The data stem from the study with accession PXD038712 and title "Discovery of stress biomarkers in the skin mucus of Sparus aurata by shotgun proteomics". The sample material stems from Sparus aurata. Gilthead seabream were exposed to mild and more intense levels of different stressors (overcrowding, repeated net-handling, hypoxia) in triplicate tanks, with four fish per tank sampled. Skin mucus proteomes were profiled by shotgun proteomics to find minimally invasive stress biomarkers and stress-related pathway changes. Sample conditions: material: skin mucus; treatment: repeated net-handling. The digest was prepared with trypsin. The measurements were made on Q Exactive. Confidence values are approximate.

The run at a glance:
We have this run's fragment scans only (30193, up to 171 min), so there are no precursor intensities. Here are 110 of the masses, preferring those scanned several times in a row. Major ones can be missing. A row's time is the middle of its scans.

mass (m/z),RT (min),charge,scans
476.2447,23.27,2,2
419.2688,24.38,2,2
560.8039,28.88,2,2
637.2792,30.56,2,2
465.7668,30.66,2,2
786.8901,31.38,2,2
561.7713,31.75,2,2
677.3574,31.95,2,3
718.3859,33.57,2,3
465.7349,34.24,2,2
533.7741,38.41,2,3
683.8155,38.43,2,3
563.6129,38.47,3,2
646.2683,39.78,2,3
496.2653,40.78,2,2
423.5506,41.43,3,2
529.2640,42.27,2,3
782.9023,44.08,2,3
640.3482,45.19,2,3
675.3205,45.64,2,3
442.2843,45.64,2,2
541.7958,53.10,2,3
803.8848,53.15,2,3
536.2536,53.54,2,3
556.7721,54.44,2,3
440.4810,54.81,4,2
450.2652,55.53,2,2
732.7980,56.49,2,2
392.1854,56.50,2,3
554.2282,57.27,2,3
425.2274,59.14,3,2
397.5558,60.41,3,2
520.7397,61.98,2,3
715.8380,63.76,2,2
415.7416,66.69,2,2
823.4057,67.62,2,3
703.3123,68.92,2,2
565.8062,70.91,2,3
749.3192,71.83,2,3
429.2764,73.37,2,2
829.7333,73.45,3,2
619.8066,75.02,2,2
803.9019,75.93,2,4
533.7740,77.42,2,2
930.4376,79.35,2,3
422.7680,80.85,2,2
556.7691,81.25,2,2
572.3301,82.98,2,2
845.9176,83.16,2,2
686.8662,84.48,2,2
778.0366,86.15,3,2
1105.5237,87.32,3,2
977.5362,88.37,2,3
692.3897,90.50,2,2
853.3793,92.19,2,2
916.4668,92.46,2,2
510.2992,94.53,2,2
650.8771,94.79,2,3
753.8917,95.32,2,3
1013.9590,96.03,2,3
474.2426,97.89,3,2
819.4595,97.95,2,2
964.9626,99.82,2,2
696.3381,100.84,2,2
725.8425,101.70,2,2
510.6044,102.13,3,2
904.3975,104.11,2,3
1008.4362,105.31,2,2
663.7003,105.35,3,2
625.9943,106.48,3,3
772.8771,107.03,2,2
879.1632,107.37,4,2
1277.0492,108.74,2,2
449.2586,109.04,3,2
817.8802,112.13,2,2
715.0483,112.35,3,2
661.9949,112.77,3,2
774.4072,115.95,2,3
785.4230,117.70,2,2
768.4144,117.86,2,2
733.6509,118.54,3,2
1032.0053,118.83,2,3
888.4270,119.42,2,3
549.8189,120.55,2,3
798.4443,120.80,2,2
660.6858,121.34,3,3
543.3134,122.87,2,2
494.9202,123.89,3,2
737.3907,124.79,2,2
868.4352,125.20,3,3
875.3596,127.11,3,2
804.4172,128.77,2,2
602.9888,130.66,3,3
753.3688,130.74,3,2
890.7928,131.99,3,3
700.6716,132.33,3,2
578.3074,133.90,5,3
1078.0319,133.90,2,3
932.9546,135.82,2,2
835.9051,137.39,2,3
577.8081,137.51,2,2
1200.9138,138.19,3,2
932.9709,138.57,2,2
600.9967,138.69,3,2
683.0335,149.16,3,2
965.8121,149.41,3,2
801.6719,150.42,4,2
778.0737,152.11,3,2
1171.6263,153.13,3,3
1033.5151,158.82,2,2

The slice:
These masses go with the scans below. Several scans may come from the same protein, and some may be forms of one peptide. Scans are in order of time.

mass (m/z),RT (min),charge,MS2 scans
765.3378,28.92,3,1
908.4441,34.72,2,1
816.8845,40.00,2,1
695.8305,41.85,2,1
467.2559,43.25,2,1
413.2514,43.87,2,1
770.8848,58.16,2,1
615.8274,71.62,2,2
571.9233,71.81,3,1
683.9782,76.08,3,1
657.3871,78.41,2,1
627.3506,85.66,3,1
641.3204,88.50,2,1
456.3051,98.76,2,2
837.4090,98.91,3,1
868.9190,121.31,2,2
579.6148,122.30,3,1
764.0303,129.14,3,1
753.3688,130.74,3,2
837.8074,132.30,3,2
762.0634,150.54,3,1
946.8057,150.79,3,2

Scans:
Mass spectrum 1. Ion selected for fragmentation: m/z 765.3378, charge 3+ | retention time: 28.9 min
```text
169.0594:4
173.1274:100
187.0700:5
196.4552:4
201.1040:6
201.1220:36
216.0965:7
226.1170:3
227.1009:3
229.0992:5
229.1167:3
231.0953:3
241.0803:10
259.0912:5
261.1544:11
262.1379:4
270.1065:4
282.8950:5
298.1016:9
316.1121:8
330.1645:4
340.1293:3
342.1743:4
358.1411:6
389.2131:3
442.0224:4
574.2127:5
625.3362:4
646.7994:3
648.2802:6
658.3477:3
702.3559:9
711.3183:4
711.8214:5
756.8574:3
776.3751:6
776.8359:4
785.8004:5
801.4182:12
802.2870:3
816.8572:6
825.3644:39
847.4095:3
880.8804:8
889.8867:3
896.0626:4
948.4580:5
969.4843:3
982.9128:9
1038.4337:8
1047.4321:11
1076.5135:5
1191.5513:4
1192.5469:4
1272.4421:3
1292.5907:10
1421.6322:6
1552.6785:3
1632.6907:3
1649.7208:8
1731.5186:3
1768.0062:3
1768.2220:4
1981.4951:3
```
Fragment ions:
  261.1544 y2
  648.2802 y5
  776.3751 y6
  847.4095 y7
  948.4580 y8
  1076.5135 y9
  1191.5513 y10
  1292.5907 y11
  646.7994 y11++
  1421.6322 y12
  711.3183 y12++
  1552.6785 y13
  776.8359 y13++
  1649.7208 y14
  825.3644 y14++
  889.8867 y15++
  982.9128 y17++
  1047.4321 y18++
  201.1220 b2
  330.1645 b3
  1632.6907 y14-NH3
  816.8572 y14-NH3++
  880.8804 y15-H2O++
  1038.4337 y18-H2O++
  173.1274 a2
  169.0594 int EG-H2O
  187.0700 int EG
  201.1040 int PM-CO
  227.1009 int EP
  229.0992 int PM
  229.1167 int VE
  231.0953 int ET
  241.0803 int EE-H2O
  259.0912 int EE
  298.1016 int EGE-H2O
  316.1121 int EGE
  340.1293 int EPM-H2O
  358.1411 int EPM
  574.2127 int PMETD
  711.8214 y12++ isotope
  1192.5469 y10 isotope
Putative peptide: TVEGEEPMETDQTAKEEENK (0.99)
Protein: Heat shock protein 4a (HSPA4, A0A671TS23)

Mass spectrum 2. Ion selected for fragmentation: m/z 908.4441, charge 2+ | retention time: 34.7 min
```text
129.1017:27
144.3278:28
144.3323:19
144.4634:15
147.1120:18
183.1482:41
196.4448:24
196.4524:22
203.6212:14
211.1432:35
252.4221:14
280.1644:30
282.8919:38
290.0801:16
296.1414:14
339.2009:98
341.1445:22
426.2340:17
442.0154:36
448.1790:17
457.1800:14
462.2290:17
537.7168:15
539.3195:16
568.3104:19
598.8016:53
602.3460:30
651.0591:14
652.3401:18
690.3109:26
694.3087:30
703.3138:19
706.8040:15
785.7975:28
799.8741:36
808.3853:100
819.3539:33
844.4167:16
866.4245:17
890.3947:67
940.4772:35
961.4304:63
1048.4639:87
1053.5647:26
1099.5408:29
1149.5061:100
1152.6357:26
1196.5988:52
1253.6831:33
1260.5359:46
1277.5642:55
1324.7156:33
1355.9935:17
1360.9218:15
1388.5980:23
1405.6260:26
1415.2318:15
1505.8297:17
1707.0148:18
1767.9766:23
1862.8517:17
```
Fragment ions:
  147.1120 y1
  462.2290 y4
  690.3109 y6
  819.3539 y7
  890.3947 y8
  961.4304 y9
  1048.4639 y10
  1149.5061 y11
  1277.5642 y12
  1405.6260 y13
  703.3138 y13++
  808.3853 y15++
  539.3195 b5
  129.1017 y1-H2O
  1260.5359 y12-NH3
  1388.5980 y13-NH3
  694.3087 y13-H2O++
  799.8741 y15-NH3++
  280.1644 b3-H2O
  183.1482 int PL-CO
  211.1432 int PL
  339.2009 int PLQ
  426.2340 int SPLQ
  568.3104 int PLQQT
Putative peptide: LSPLQQTSAAENNSNNK (0.99)
Protein: Delta(14)-sterol reductase LBR (LBR, A0A671X981)

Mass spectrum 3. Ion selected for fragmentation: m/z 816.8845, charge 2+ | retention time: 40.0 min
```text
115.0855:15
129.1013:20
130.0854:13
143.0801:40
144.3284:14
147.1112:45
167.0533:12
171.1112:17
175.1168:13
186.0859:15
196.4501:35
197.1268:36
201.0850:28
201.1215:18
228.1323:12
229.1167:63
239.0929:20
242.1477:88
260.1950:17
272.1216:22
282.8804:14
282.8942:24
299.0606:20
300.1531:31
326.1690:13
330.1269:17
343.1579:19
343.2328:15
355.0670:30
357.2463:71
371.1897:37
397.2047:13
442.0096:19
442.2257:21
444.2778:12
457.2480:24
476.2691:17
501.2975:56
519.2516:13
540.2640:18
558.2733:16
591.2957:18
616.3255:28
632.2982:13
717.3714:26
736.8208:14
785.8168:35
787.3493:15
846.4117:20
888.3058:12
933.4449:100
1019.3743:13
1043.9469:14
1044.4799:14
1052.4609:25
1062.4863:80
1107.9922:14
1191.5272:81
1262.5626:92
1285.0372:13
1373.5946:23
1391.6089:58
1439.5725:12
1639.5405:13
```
Fragment ions:
  147.1112 y1
  260.1950 y2
  357.2463 y3
  444.2778 y4
  501.2975 y5
  616.3255 y6
  717.3714 y7
  846.4117 y8
  933.4449 y9
  1062.4863 y10
  1191.5272 y11
  1262.5626 y12
  1391.6089 y13
  143.0801 b2
  242.1477 b3
  371.1897 b4
  442.2257 b5
  129.1013 y1-H2O
  130.0854 y1-NH3
  1044.4799 y10-H2O
  1373.5946 y13-H2O
  115.0855 a2
  171.1112 int AV
  201.0850 int EA
  201.1215 int VE-CO
  229.1167 int VE
  300.1531 int AVE
  330.1269 int EAE
Putative peptide: AAVEAEESETDGSPIK (0.99)
Protein: non-specific serine/threonine protein kinase (VRK1, A0A671XG79)

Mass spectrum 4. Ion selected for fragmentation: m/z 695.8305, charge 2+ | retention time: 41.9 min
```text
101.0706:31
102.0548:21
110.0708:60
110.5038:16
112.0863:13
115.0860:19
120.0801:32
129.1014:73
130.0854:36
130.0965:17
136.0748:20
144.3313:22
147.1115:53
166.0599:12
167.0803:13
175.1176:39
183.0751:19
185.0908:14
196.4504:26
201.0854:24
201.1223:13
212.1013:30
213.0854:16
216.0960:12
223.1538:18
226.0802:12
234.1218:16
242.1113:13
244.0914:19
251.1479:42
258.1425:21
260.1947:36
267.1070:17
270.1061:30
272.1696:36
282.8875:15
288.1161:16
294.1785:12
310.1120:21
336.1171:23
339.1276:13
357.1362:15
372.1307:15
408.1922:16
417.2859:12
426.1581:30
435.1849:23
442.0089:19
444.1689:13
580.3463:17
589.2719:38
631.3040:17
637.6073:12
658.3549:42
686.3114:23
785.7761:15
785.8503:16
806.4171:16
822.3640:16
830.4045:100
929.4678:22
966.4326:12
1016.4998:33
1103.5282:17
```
Fragment ions:
  175.1176 y1
  658.3549 y5
  830.4045 y7
  929.4678 y8
  1016.4998 y9
  1103.5282 y10
  201.0854 b2
  288.1161 b3
  183.0751 b2-H2O
  270.1061 b3-H2O
  357.1362 b4-H2O
  444.1689 b5-H2O
  101.0706 Q immonium
  112.0863 R-NH3 immonium
Putative peptide: [Acetyl]-ASSSSVGDNQLQR (0.99)
Protein: FYVE and coiled-coil domain autophagy adaptor 1 (FYCO1, A0A671VCK0)

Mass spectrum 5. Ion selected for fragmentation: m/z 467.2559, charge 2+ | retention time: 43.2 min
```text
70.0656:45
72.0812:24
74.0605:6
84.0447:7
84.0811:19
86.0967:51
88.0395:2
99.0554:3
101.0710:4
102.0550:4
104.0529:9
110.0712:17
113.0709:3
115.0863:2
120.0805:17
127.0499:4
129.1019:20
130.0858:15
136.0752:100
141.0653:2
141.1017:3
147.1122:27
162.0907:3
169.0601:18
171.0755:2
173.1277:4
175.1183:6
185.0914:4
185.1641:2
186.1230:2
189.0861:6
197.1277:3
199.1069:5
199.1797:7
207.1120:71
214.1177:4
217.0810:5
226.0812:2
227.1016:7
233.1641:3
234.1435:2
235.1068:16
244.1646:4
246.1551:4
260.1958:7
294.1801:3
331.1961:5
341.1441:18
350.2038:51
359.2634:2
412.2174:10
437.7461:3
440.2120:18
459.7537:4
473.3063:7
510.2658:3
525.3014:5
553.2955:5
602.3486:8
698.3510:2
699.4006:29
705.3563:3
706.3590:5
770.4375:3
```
Fragment ions:
  147.1122 y1
  260.1958 y2
  359.2634 y3
  473.3063 y4
  602.3486 y5
  699.4006 y6
  350.2038 y6++
  770.4375 y7
  235.1068 b2
  129.1019 y1-H2O
  130.0858 y1-NH3
  207.1120 a2
  186.1230 int NV-CO
  199.1069 int PE-CO
  214.1177 int NV
  227.1016 int PE
  341.1441 int PEN
  440.2120 int PENV
  553.2955 int PENVL
  70.0656 P immonium
  72.0812 V immonium
  84.0447 E-H2O immonium
  84.0811 K-NH3 immonium
  86.0967 L/I immonium
  102.0550 E immonium
  136.0752 Y immonium
Putative peptide: YAPENVLK (0.99)
Protein: non-specific serine/threonine protein kinase (VRK1, A0A671XG79)

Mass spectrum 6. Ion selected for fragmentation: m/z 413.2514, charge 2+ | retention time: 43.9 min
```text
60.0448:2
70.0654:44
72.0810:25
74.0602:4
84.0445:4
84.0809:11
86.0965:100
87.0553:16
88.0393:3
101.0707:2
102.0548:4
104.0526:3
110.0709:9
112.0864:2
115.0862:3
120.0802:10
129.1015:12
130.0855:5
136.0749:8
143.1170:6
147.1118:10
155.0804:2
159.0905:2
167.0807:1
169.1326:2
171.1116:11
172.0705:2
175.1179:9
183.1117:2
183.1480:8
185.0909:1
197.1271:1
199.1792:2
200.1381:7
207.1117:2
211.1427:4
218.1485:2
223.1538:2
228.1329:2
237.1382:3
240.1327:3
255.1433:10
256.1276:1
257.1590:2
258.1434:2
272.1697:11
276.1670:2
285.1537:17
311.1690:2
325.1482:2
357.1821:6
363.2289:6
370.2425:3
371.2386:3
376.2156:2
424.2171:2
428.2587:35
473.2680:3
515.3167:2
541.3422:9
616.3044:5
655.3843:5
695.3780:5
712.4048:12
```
Fragment ions:
  175.1179 y1
  272.1697 y2
  371.2386 y3
  428.2587 y4
  541.3422 y5
  655.3843 y6
  712.4048 y7
  171.1116 b2
  285.1537 b3
  255.1433 y2-NH3
  695.3780 y7-NH3
  143.1170 a2
  257.1590 a3
  169.1326 int VP-CO
  172.0705 int GN
  197.1271 int VP
  200.1381 int NL-CO
  228.1329 int NL
  70.0654 P immonium
  72.0810 V immonium
  86.0965 L/I immonium
  87.0553 N immonium
  112.0864 R-NH3 immonium
Putative peptide: LGNLGVPR (0.99)
Protein: non-specific serine/threonine protein kinase (VRK1, A0A671XG79)

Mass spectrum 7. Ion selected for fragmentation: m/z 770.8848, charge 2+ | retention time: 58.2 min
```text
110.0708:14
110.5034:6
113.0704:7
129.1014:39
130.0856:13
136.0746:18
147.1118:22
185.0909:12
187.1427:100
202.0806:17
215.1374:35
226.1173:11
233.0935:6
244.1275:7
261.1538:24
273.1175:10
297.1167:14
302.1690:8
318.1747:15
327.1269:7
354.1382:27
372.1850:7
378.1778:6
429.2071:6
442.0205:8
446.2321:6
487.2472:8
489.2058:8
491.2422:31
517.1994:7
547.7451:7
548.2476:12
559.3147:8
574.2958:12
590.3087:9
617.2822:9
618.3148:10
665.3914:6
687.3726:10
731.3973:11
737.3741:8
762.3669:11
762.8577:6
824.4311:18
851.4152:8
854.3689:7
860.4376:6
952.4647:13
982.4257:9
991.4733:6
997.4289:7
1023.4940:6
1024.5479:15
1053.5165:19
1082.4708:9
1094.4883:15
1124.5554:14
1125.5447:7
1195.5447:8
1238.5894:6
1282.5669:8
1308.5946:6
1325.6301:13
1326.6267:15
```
Fragment ions:
  147.1118 y1
  261.1538 y2
  318.1747 y3
  446.2321 y4
  559.3147 y5
  687.3726 y6
  824.4311 y7
  1024.5479 y9
  297.1167 b3
  354.1382 b4
  517.1994 b5
  854.3689 b8
  982.4257 b9
  129.1014 y1-H2O
  130.0856 y1-NH3
  244.1275 y2-NH3
  429.2071 y4-NH3
  489.2058 a5
  110.0708 H immonium
  136.0746 Y immonium
Putative peptide: [Gln->pyro-Glu]-QNAGYSLHQLQGNK (0.90) or TLSNATTNFVTENK selected as M+1 (0.05)
Protein: ArfGAP with SH3 domain, ankyrin repeat and PH domain 2b (asap2b, A0A671VZ50)

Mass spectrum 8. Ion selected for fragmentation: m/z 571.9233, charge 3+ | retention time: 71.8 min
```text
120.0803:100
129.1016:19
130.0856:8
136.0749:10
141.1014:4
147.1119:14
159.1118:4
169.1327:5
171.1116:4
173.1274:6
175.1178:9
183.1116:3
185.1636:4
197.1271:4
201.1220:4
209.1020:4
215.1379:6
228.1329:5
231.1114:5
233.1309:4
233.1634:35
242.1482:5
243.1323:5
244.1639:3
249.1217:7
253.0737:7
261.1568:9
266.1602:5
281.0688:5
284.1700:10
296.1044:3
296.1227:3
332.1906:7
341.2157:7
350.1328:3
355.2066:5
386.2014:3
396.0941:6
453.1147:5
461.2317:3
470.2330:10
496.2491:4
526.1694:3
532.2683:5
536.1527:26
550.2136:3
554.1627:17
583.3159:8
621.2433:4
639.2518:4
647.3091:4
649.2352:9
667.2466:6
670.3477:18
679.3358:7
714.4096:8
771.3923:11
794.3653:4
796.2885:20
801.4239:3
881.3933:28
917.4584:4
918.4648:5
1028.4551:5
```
Fragment ions:
  147.1119 y1
  284.1700 y2
  355.2066 y3
  470.2330 y4
  583.3159 y5
  670.3477 y6
  771.3923 y7
  386.2014 y7++
  918.4648 y8
  281.0688 b2
  396.0941 b3
  453.1147 b4
  554.1627 b5
  667.2466 b6
  796.2885 b7
  129.1016 y1-H2O
  130.0856 y1-NH3
  266.1602 y2-H2O
  536.1527 b5-H2O
  649.2352 b6-H2O
  253.0737 a2
  526.1694 a5
  639.2518 a6
  173.1274 int SI-CO
  183.1116 int SI-H2O
  197.1271 int TI-H2O
  201.1220 int SI
  209.1020 int AH
  215.1379 int TI
  231.1114 int FT-H2O
  243.1323 int IE
  249.1217 int FT
  120.0803 F immonium
Putative peptide: C[Pyro-carbamidomethyl]HDGTIEFTSIDAHK (0.75) or none of these (0.25)
Protein: non-specific serine/threonine protein kinase (VRK1, A0A671XG79), if the peptide is right

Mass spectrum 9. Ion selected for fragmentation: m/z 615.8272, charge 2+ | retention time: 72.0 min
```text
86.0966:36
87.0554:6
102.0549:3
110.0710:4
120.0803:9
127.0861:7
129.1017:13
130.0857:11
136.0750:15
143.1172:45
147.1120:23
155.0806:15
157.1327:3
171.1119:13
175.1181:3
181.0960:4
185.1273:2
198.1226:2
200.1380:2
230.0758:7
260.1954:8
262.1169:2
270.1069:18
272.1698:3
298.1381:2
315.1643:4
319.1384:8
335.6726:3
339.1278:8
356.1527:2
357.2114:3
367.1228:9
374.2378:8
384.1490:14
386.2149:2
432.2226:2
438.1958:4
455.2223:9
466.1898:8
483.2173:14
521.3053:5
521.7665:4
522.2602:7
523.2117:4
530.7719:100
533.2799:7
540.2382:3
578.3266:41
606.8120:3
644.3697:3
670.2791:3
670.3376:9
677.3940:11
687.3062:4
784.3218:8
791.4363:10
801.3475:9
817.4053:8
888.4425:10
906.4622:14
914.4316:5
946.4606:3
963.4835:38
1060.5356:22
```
Fragment ions:
  147.1120 y1
  260.1954 y2
  374.2378 y3
  521.3053 y4
  578.3266 y5
  677.3940 y6
  791.4363 y7
  906.4622 y8
  963.4835 y9
  1060.5356 y10
  530.7719 y10++
  171.1119 b2
  129.1017 y1-H2O
  130.0857 y1-NH3
  357.2114 y3-NH3
  946.4606 y9-NH3
  521.7665 y10-H2O++
  522.2602 y10-NH3++
  143.1172 a2
  127.0861 int PG-CO
  155.0806 int PG
  230.0758 int DN
  262.1169 int FN
  270.1069 int PGD
  319.1384 int GFN
  384.1490 int PGDN
  432.2226 int GFNI
  483.2173 int PGDNV
  540.2382 int PGDNVG
  86.0966 L/I immonium
  87.0554 N immonium
  120.0803 F immonium
Putative peptide: AVPGDNVGFNIK (0.99)
Protein: Elongation factor 1-alpha (LOC115578801, A0A671YTW0)

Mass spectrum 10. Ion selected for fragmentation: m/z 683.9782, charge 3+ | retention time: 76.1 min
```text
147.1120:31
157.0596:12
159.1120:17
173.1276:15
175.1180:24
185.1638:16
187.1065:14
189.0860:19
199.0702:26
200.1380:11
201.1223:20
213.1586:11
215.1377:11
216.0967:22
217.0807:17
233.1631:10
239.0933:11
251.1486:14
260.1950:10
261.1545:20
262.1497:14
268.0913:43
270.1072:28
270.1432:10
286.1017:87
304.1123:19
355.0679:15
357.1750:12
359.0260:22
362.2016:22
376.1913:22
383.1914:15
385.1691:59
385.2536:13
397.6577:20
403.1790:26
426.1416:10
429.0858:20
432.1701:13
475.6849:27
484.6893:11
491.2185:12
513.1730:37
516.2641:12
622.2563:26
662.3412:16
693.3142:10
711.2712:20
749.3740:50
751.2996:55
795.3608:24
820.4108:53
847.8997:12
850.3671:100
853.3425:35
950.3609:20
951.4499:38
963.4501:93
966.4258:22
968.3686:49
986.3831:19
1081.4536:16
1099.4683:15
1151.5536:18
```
Fragment ions:
  147.1120 y1
  261.1545 y2
  362.2016 y3
  662.3412 y6
  749.3740 y7
  820.4108 y8
  951.4499 y9
  426.1416 b3
  513.1730 b4
  711.2712 b6
  986.3831 b9
  1099.4683 b10
  397.6577 b7-H2O++
  968.3686 b9-H2O
  484.6893 b9-H2O++
  1081.4536 b10-H2O
Putative peptide: [Acetyl]-MDHSPTTSSLMASSNVTNK (0.99)
Protein: Heterogeneous nuclear ribonucleoprotein C (LOC115572462, A0A671WNG3)

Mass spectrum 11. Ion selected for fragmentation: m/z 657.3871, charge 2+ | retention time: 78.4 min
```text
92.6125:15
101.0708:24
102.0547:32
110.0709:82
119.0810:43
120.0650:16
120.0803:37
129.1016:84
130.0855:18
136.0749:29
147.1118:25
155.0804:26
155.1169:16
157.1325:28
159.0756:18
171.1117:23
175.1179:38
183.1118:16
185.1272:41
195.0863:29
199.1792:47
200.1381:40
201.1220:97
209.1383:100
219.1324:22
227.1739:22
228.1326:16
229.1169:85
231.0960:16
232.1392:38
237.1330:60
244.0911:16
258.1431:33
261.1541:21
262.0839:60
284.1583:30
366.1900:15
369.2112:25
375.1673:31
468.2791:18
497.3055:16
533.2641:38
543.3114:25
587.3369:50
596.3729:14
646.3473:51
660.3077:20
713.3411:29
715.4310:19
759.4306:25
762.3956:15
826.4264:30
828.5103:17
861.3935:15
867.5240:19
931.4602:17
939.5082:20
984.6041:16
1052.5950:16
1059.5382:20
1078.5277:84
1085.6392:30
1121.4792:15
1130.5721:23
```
Fragment ions:
  120.0650 y1
  219.1324 y2
  587.3369 y6
  715.4310 y7
  828.5103 y8
  984.6041 y10
  229.1169 b2
  102.0547 y1-H2O
  201.1220 a2
Putative peptide: VETGVLKPGTLVT (0.99)
Protein: Elongation factor 1-alpha (LOC115578801, A0A671YTW0)

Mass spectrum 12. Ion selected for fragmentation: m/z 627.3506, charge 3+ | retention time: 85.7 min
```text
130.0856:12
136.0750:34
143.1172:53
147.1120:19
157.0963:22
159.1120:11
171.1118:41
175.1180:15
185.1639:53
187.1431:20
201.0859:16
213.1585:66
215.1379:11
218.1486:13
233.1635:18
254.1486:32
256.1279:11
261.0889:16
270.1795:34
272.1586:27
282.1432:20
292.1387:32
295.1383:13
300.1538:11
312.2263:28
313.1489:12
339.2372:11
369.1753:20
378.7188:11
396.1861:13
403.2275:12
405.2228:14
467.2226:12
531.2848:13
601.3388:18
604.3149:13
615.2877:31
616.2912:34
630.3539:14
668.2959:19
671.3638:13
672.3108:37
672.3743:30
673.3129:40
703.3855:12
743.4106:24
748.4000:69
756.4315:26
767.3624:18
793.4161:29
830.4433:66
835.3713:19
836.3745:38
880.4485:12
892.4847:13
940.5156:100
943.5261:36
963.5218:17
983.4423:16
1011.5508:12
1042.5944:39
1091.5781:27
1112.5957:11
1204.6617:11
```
Fragment ions:
  147.1120 y1
  218.1486 y2
  403.2275 y4
  531.2848 y5
  630.3539 y6
  793.4161 y7
  892.4847 y8
  963.5218 y9
  1091.5781 y10
  1204.6617 y11
  671.3638 y12++
  748.4000 y14++
  171.1118 b2
  272.1586 b3
  130.0856 y1-NH3
  254.1486 b3-H2O
  143.1172 a2
  940.5156 precursor++
  292.1387 int PGH
  405.2228 int LPGH
  604.3149 int PGHIQA
  136.0750 Y immonium
Putative peptide: VATLPGHIQAVYVQNAAK (0.99)
Protein: AP-3 complex subunit delta-1 (AP3D1, A0A671VIT5)
Probable co-eluting peptide: GVLFYGPPGC[Carbamidomethyl]GK (2+, m/z 626.31): b2 157.0963, b3 270.1795, y6 615.2877, y7 672.3108, y8 835.3713

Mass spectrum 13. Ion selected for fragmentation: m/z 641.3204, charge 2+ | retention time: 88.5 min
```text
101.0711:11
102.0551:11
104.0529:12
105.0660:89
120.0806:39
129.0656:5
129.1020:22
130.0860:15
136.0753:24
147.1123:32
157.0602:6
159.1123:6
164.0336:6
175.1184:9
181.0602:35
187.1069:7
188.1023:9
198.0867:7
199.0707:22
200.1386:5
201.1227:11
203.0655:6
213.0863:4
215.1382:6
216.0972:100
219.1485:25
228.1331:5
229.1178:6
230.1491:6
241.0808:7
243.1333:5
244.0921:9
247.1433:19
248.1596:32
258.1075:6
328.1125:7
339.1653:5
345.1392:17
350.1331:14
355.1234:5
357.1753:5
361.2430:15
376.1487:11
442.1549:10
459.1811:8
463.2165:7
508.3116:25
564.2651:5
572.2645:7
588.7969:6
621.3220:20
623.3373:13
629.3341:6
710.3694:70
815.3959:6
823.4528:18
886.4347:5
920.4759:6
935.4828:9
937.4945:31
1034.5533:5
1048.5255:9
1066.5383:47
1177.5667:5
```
Fragment ions:
  147.1123 y1
  248.1596 y2
  361.2430 y3
  508.3116 y4
  623.3373 y5
  710.3694 y6
  823.4528 y7
  937.4945 y8
  1066.5383 y9
  216.0972 b2
  345.1392 b3
  459.1811 b4
  572.2645 b5
  129.1020 y1-H2O
  130.0860 y1-NH3
  230.1491 y2-H2O
  920.4759 y8-NH3
  1048.5255 y9-H2O
  1177.5667 y10-NH3
  588.7969 y10-H2O++
  198.0867 b2-H2O
  199.0707 b2-NH3
  328.1125 b3-NH3
  442.1549 b4-NH3
  188.1023 a2
  200.1386 int NI-CO
  201.1227 int IS
  203.0655 int SD
  215.1382 int LT
  228.1331 int NI
  244.0921 int EN
  258.1075 int QE
  339.1653 int ENI-H2O
  350.1331 int SDF
  357.1753 int ENI
  463.2165 int ISDF
  101.0711 Q immonium
  102.0551 E immonium
  120.0806 F immonium
Putative peptide: SQENISDFLTK (0.99)
Protein: non-specific serine/threonine protein kinase (VRK1, A0A671XG79)

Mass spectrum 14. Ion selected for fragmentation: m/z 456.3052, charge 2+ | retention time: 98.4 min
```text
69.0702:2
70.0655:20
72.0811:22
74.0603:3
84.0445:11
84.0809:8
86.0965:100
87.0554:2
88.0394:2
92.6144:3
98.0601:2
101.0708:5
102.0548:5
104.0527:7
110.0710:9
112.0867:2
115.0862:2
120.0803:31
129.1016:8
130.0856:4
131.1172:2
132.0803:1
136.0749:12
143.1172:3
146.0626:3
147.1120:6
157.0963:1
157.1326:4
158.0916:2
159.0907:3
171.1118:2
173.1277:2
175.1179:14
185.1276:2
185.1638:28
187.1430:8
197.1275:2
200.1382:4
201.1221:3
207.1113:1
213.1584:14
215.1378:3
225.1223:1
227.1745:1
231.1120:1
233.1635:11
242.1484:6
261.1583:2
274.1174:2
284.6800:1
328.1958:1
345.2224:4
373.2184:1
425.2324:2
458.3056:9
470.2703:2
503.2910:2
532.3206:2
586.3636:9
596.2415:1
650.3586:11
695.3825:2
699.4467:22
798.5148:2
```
Fragment ions:
  175.1179 y1
  345.2224 y3
  458.3056 y4
  586.3636 y5
  699.4467 y6
  798.5148 y7
  213.1584 b2
  158.0916 y1-NH3
  328.1958 y3-NH3
  185.1638 a2
  143.1172 int LG-CO
  171.1118 int LG
  242.1484 int LQ
  72.0811 V immonium
  84.0445 Q-NH3 immonium
  86.0965 L/I immonium
  101.0708 Q immonium
  112.0867 R-NH3 immonium
Putative peptide: LVLQLGLR (0.99)
Protein: non-specific serine/threonine protein kinase (VRK1, A0A671XG79)

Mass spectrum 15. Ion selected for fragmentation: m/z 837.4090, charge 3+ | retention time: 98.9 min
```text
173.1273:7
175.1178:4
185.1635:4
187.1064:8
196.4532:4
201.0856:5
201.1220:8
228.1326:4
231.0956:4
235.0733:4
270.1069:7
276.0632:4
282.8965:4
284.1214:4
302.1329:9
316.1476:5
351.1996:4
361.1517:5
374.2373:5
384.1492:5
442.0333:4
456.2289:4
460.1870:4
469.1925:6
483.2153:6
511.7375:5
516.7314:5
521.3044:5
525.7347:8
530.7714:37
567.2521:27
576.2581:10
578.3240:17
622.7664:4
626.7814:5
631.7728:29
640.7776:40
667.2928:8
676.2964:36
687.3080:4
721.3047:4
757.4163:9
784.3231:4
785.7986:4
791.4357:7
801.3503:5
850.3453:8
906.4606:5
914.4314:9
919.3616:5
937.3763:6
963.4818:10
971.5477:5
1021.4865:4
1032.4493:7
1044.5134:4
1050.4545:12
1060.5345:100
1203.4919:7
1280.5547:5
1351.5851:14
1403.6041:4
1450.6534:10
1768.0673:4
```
Against scan 9, the neutral mass is about 1279.57 Da heavier. The peaks in common include scan 9's y3, y4, y5, y7, y8, y9, y10 and y10++. Moved by the same mass: that scan's b2 to 1450.6534 (b13 here).
Fragment ions:
  374.2373 y3
  521.3044 y4
  578.3240 y5
  791.4357 y7
  906.4606 y8
  963.4818 y9
  1060.5345 y10
  530.7714 y10++
  187.1064 b2
  316.1476 b3
  721.3047 b6
  361.1517 b6++
  850.3453 b7
  937.3763 b8
  469.1925 b8++
  1050.4545 b9
  525.7347 b9++
  576.2581 b10++
  1280.5547 b11
  640.7776 b11++
  1351.5851 b12
  676.2964 b12++
  1450.6534 b13
  919.3616 b8-H2O
  460.1870 b8-H2O++
  1032.4493 b9-H2O
  516.7314 b9-H2O++
  567.2521 b10-H2O++
  631.7728 b11-H2O++
  667.2928 b12-H2O++
  173.1273 int SL-CO
  201.0856 int EA
  201.1220 int SL
  228.1326 int NI
  231.0956 int TE
  270.1069 int PGD
  284.1214 int TEA-H2O
  302.1329 int TEA
  384.1492 int PGDN
  483.2153 int PGDNV
Putative peptide: SVEMHHESLTEAVPGDNVGFNIK (0.90)
Protein: Elongation factor 1-alpha (LOC115578801, A0A671YTW0)

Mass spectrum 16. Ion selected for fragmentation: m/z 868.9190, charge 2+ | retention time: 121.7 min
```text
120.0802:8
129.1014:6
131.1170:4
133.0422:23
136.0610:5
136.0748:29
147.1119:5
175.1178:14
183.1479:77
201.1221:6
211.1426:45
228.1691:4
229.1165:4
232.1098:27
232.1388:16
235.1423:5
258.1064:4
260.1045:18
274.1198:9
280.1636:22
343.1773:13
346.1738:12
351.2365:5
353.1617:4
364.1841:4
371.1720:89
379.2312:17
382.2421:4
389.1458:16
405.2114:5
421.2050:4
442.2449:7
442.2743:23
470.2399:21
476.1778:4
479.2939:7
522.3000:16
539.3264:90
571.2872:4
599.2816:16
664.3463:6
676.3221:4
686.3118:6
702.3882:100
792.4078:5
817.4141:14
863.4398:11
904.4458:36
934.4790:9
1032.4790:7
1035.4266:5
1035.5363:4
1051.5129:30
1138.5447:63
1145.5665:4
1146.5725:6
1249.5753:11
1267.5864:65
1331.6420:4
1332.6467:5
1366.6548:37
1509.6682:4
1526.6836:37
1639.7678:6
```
Fragment ions:
  175.1178 y1
  232.1388 y2
  442.2743 y4
  539.3264 y5
  702.3882 y6
  817.4141 y7
  904.4458 y8
  1051.5129 y9
  1138.5447 y10
  1267.5864 y11
  1366.6548 y12
  1526.6836 y13
  1639.7678 y14
  211.1426 b2
  371.1720 b3
  470.2399 b4
  599.2816 b5
  686.3118 b6
  522.3000 y5-NH3
  1249.5753 y11-H2O
  1509.6682 y13-NH3
  353.1617 b3-H2O
  183.1479 a2
  343.1773 a3
  442.2449 a4
  571.2872 a5
  201.1221 int VE-CO
  229.1165 int VE
  232.1098 int C[Carbamidomethyl]V-CO
  260.1045 int C[Carbamidomethyl]V
  274.1198 int LC[Carbamidomethyl]
  389.1458 int C[Carbamidomethyl]VE
  476.1778 int C[Carbamidomethyl]VES
  120.0802 F immonium
  133.0422 C(cam) immonium
  136.0748 Y immonium
Putative peptide: PLC[Carbamidomethyl]VESFSDYPPLGR (0.99)
Protein: Elongation factor 1-alpha (LOC115578801, A0A671YTW0)

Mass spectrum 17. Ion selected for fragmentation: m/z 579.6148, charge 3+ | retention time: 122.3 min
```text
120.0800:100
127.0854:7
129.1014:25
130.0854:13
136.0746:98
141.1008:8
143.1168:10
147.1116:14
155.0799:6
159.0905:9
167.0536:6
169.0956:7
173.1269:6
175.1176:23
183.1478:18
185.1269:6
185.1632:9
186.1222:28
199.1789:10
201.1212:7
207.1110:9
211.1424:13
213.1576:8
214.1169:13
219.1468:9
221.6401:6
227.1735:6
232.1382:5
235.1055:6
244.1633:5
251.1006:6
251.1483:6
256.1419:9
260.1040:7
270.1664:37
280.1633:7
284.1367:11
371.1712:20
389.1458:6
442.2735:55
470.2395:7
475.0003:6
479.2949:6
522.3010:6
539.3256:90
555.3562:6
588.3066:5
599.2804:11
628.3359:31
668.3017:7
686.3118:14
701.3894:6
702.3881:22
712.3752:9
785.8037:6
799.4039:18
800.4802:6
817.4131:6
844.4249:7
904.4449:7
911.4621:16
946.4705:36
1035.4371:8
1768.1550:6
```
Same neutral mass as scan 16, at another charge. Recurring here: scan 16's b6, y1, y2, y4, y5, y6, y7 and y8.
Fragment ions:
  175.1176 y1
  232.1382 y2
  442.2735 y4
  221.6401 y4++
  539.3256 y5
  270.1664 y5++
  702.3881 y6
  817.4131 y7
  904.4449 y8
  211.1424 b2
  371.1712 b3
  470.2395 b4
  599.2804 b5
  686.3118 b6
  1035.4371 b9
  522.3010 y5-NH3
  799.4039 y7-H2O
  668.3017 b6-H2O
  183.1478 a2
  207.1110 int SF-CO
  235.1055 int SF
  260.1040 int C[Carbamidomethyl]V
  389.1458 int C[Carbamidomethyl]VE
  120.0800 F immonium
  136.0746 Y immonium
Putative peptide: PLC[Carbamidomethyl]VESFSDYPPLGR (0.99)
Protein: Elongation factor 1-alpha (LOC115578801, A0A671YTW0)

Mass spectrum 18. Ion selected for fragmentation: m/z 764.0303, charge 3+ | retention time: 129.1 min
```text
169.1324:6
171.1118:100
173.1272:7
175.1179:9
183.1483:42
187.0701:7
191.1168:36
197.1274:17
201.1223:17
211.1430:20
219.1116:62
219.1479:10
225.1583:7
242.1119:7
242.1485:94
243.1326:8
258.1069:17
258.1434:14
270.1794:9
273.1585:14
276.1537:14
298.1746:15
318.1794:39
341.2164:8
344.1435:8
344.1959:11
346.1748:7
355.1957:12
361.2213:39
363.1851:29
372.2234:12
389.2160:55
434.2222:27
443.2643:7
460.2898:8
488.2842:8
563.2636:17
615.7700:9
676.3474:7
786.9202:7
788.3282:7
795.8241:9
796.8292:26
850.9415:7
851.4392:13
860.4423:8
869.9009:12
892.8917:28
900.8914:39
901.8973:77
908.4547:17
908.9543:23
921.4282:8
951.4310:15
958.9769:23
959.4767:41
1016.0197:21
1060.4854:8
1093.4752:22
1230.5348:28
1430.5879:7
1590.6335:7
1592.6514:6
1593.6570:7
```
Fragment ions:
  276.1537 y2
  363.1851 y3
  434.2222 y4
  563.2636 y5
  676.3474 y6
  921.4282 y8
  1093.4752 y10
  1230.5348 y11
  615.7700 y11++
  1592.6514 y14
  796.8292 y14++
  901.8973 y16++
  951.4310 y17++
  1060.4854 y19++
  171.1118 b2
  242.1485 b3
  389.2160 b4
  488.2842 b5
  258.1434 y2-H2O
  1430.5879 y12-H2O
  892.8917 y16-H2O++
  361.2213 a4
  460.2898 a5
  169.1324 int VP-CO
  173.1272 int IS-CO
  183.1483 int PI-CO
  191.1168 int AF-CO
  197.1274 int VP
  201.1223 int IS
  211.1430 int PI
  219.1116 int AF
  243.1326 int LE
  298.1746 int PIS
  318.1794 int VAF
  344.1959 int FVP
  355.1957 int PISG
  1593.6570 y14 isotope
Putative peptide: AVAFVPISGW[Dioxidation]HGDNMLEASEK (0.85) or none of these (0.15)
Protein: Elongation factor 1-alpha (LOC115578801, A0A671YTW0)

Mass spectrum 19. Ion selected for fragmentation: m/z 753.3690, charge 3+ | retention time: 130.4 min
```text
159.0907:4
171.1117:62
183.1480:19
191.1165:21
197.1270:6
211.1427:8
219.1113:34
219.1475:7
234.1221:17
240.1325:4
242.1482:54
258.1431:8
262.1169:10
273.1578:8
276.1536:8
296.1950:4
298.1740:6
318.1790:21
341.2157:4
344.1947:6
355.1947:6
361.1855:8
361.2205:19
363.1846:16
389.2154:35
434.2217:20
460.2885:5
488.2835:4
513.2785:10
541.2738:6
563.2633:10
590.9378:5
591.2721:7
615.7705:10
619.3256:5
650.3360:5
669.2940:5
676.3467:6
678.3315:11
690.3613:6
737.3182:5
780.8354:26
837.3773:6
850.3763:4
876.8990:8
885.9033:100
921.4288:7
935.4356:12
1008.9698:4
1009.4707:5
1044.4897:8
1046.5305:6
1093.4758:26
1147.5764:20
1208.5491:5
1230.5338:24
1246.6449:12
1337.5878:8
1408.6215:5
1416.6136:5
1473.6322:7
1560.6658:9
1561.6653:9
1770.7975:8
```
Relative to scan 18, this peptide measures about 31.98 Da lighter. Recurring here: scan 18's y3, y4, y5, y6, y8, y10, y11 and y11++. Shifted by that mass, divided by the ion's charge: that scan's y14 to 1560.6658, y14++ to 780.8354, y16++ to 885.9033, y17++ to 935.4356, y19++ to 1044.4897.
Fragment ions:
  276.1536 y2
  363.1846 y3
  434.2217 y4
  563.2633 y5
  676.3467 y6
  921.4288 y8
  1093.4758 y10
  1230.5338 y11
  615.7705 y11++
  1416.6136 y12
  1473.6322 y13
  737.3182 y13++
  1560.6658 y14
  780.8354 y14++
  837.3773 y15++
  1770.7975 y16
  885.9033 y16++
  935.4356 y17++
  1008.9698 y18++
  1044.4897 y19++
  171.1117 b2
  242.1482 b3
  389.2154 b4
  488.2835 b5
  258.1431 y2-H2O
  876.8990 y16-H2O++
  361.2205 a4
  460.2885 a5
  183.1480 int PI-CO
  191.1165 int AF-CO
  197.1270 int VP
  211.1427 int PI
  219.1113 int AF
  298.1740 int PIS
  318.1790 int VAF
  344.1947 int FVP
  355.1947 int PISG
  541.2738 int PISGW
  678.3315 int PISGWH
  159.0907 W immonium
  1009.4707 y18++ isotope
  1561.6653 y14 isotope
Putative peptide: AVAFVPISGWHGDNMLEASEK (0.99)
Protein: Elongation factor 1-alpha (LOC115578801, A0A671YTW0)

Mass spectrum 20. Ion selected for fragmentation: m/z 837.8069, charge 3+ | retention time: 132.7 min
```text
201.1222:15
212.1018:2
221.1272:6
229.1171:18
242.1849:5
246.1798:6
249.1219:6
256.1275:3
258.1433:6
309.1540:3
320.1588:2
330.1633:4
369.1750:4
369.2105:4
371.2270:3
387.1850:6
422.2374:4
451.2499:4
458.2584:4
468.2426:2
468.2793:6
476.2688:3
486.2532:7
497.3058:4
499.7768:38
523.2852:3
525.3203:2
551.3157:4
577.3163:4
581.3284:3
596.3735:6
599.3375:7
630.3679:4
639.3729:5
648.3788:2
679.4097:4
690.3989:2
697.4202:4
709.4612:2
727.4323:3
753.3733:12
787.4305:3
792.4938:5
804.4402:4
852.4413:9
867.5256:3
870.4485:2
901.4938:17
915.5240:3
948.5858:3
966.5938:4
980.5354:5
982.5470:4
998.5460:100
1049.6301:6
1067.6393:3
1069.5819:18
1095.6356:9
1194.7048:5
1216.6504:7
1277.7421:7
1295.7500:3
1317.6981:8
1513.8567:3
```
Fragment ions:
  246.1798 y2
  476.2688 y4
  577.3163 y5
  690.3989 y6
  804.4402 y7
  901.4938 y8
  451.2499 y8++
  998.5460 y9
  499.7768 y9++
  1069.5819 y10
  1216.6504 y11
  1317.6981 y12
  229.1171 b2
  330.1633 b3
  387.1850 b4
  486.2532 b5
  599.3375 b6
  727.4323 b7
  982.5470 b10
  1095.6356 b11
  1194.7048 b12
  1295.7500 b13
  648.3788 b13++
  1513.8567 b15
  458.2584 y4-H2O
  980.5354 y9-H2O
  369.1750 b4-H2O
  468.2426 b5-H2O
  581.3284 b6-H2O
  1277.7421 b13-H2O
  639.3729 b13-H2O++
  201.1222 a2
  1067.6393 a11
  212.1018 int PN
  221.1272 int TF-CO
  242.1849 int LK
  249.1219 int TF
  256.1275 int PGT
  258.1433 int TGV
  309.1540 int PPN
  320.1588 int TFA
  369.2105 int PGTL
  371.2270 int TGVL
  422.2374 int PPNL
  468.2793 int PGTLV
  523.2852 int PPNLT
Putative peptide: VETGVLKPGTLVTFAPPNLTTEVK (0.99)
Protein: Elongation factor 1-alpha (LOC115578801, A0A671YTW0)

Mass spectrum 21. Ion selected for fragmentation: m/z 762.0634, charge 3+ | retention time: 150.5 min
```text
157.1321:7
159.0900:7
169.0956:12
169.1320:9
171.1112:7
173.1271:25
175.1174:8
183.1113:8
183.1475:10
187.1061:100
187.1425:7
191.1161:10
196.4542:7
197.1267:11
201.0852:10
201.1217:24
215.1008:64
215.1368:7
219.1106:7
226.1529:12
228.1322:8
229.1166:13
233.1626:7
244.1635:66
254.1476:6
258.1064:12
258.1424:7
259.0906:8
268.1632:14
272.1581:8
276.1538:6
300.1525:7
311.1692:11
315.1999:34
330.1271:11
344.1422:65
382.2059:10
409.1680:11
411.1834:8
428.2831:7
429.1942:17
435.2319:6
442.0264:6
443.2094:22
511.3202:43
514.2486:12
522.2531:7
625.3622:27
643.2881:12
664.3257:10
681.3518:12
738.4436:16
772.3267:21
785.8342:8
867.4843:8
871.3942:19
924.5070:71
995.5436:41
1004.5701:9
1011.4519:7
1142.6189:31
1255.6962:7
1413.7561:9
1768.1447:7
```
Fragment ions:
  244.1635 y2
  315.1999 y3
  511.3202 y5
  625.3622 y6
  738.4436 y7
  867.4843 y8
  924.5070 y9
  995.5436 y10
  1142.6189 y11
  1255.6962 y12
  1413.7561 y14
  215.1008 b2
  344.1422 b3
  443.2094 b4
  514.2486 b5
  643.2881 b6
  772.3267 b7
  871.3942 b8
  226.1529 y2-H2O
  1011.4519 b10-H2O
  187.1061 a2
  169.0956 int AP
  169.1320 int PV-CO
  171.1112 int VA
  191.1161 int FA-CO
  197.1267 int PV
  201.0852 int AE
  201.1217 int VE-CO
  219.1106 int FA
  228.1322 int LN
  229.1166 int VE
  254.1476 int SAL-H2O
  258.1064 int AGE
  258.1424 int VSA
  259.0906 int EE
  268.1632 int PVA
  272.1581 int SAL
  300.1525 int EVA
  311.1692 int NPV
  330.1271 int AEE
  382.2059 int NPVA
  429.1942 int EVAE
Putative peptide: DVEVAEEVSALFAGELNPVAPK (0.99)
Protein: AP-3 complex subunit delta-1 (AP3D1, A0A671VIT5)

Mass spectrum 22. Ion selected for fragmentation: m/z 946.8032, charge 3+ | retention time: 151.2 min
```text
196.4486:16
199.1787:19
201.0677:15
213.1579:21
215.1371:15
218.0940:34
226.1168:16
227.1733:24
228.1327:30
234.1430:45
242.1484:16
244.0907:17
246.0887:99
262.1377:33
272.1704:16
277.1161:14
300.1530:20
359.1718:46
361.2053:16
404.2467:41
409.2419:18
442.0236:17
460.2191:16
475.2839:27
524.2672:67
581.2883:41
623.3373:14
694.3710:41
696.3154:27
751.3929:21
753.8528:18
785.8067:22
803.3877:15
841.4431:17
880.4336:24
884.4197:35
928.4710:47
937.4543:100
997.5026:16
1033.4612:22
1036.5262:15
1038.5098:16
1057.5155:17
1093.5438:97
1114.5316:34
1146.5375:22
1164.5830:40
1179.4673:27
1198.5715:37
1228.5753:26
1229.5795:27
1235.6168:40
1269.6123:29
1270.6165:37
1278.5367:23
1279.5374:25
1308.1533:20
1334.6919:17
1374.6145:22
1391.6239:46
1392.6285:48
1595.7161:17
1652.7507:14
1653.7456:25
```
Fragment ions:
  234.1430 y2
  404.2467 y4
  475.2839 y5
  751.3929 y7
  880.4336 y8
  937.4543 y9
  1036.5262 y10
  1093.5438 y11
  1164.5830 y12
  1235.6168 y13
  1334.6919 y14
  246.0887 b2
  359.1718 b3
  460.2191 b4
  1179.4673 b12
  1278.5367 b13
  1391.6239 b14
  218.0940 a2
  199.1787 int LI-CO
  213.1579 int VL
  215.1371 int IT
  227.1733 int LI
  228.1327 int AGV
  242.1484 int VAA
  277.1161 int EF
  1279.5374 b13 isotope
  1392.6285 b14 isotope
Putative peptide: NMITGTSQADCGVLIVAAGVGEFEAGISK (0.99)
Protein: Elongation factor 1-alpha (LOC115578801, A0A671YTW0)

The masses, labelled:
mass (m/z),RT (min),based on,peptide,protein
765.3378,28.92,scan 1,TVEGEEPMETDQTAKEEENK,HSPA4
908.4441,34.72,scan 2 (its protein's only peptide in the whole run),LSPLQQTSAAENNSNNK,LBR (rests on one peptide)
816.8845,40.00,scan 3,AAVEAEESETDGSPIK,VRK1
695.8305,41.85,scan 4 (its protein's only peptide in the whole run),[Acetyl]-ASSSSVGDNQLQR,FYCO1 (rests on one peptide)
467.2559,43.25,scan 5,YAPENVLK,VRK1
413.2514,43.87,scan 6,LGNLGVPR,VRK1
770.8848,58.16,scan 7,[Gln->pyro-Glu]-QNAGYSLHQLQGNK,asap2b
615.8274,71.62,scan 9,AVPGDNVGFNIK,Elongation factor 1-alpha (A0A671YTW0)
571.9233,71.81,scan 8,C[Pyro-carbamidomethyl]HDGTIEFTSIDAHK (uncertain),"VRK1, if the peptide is right"
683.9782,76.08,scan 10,[Acetyl]-MDHSPTTSSLMASSNVTNK,Heterogeneous nuclear ribonucleoprotein C (A0A671WNG3)
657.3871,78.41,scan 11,VETGVLKPGTLVT,Elongation factor 1-alpha (A0A671YTW0)
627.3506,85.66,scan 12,VATLPGHIQAVYVQNAAK,AP3D1
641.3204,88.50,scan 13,SQENISDFLTK,VRK1
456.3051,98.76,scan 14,LVLQLGLR,VRK1
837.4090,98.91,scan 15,SVEMHHESLTEAVPGDNVGFNIK,Elongation factor 1-alpha (A0A671YTW0)
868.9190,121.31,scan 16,PLC[Carbamidomethyl]VESFSDYPPLGR,Elongation factor 1-alpha (A0A671YTW0)
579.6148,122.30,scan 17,PLC[Carbamidomethyl]VESFSDYPPLGR,Elongation factor 1-alpha (A0A671YTW0)
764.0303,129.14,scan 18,AVAFVPISGW[Dioxidation]HGDNMLEASEK,Elongation factor 1-alpha (A0A671YTW0)
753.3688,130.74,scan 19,AVAFVPISGWHGDNMLEASEK,Elongation factor 1-alpha (A0A671YTW0)
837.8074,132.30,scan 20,VETGVLKPGTLVTFAPPNLTTEVK,Elongation factor 1-alpha (A0A671YTW0)
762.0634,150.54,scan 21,DVEVAEEVSALFAGELNPVAPK,AP3D1
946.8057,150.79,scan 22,NMITGTSQADCGVLIVAAGVGEFEAGISK,Elongation factor 1-alpha (A0A671YTW0)

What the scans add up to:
- Scans 3, 5, 6, 13 and 14: 5 peptides of non-specific serine/threonine protein kinase (VRK1, A0A671XG79). These scans cover residues 105-112, 153-160, 204-211, 278-288 and 360-375 of its 438 residues. Scan 8 may belong here too.
- Scans 9, 11, 15, 16, 17, 18, 19, 20 and 22: 7 peptides of Elongation factor 1-alpha (LOC115578801, A0A671YTW0). These scans cover residues 101-129, 187-207, 267-313 and 409-423 of its 462 residues.
- Scans 12 and 21: 2 peptides of AP-3 complex subunit delta-1 (AP3D1, A0A671VIT5). These scans cover residues 511-528 and 589-610 of its 1252 residues.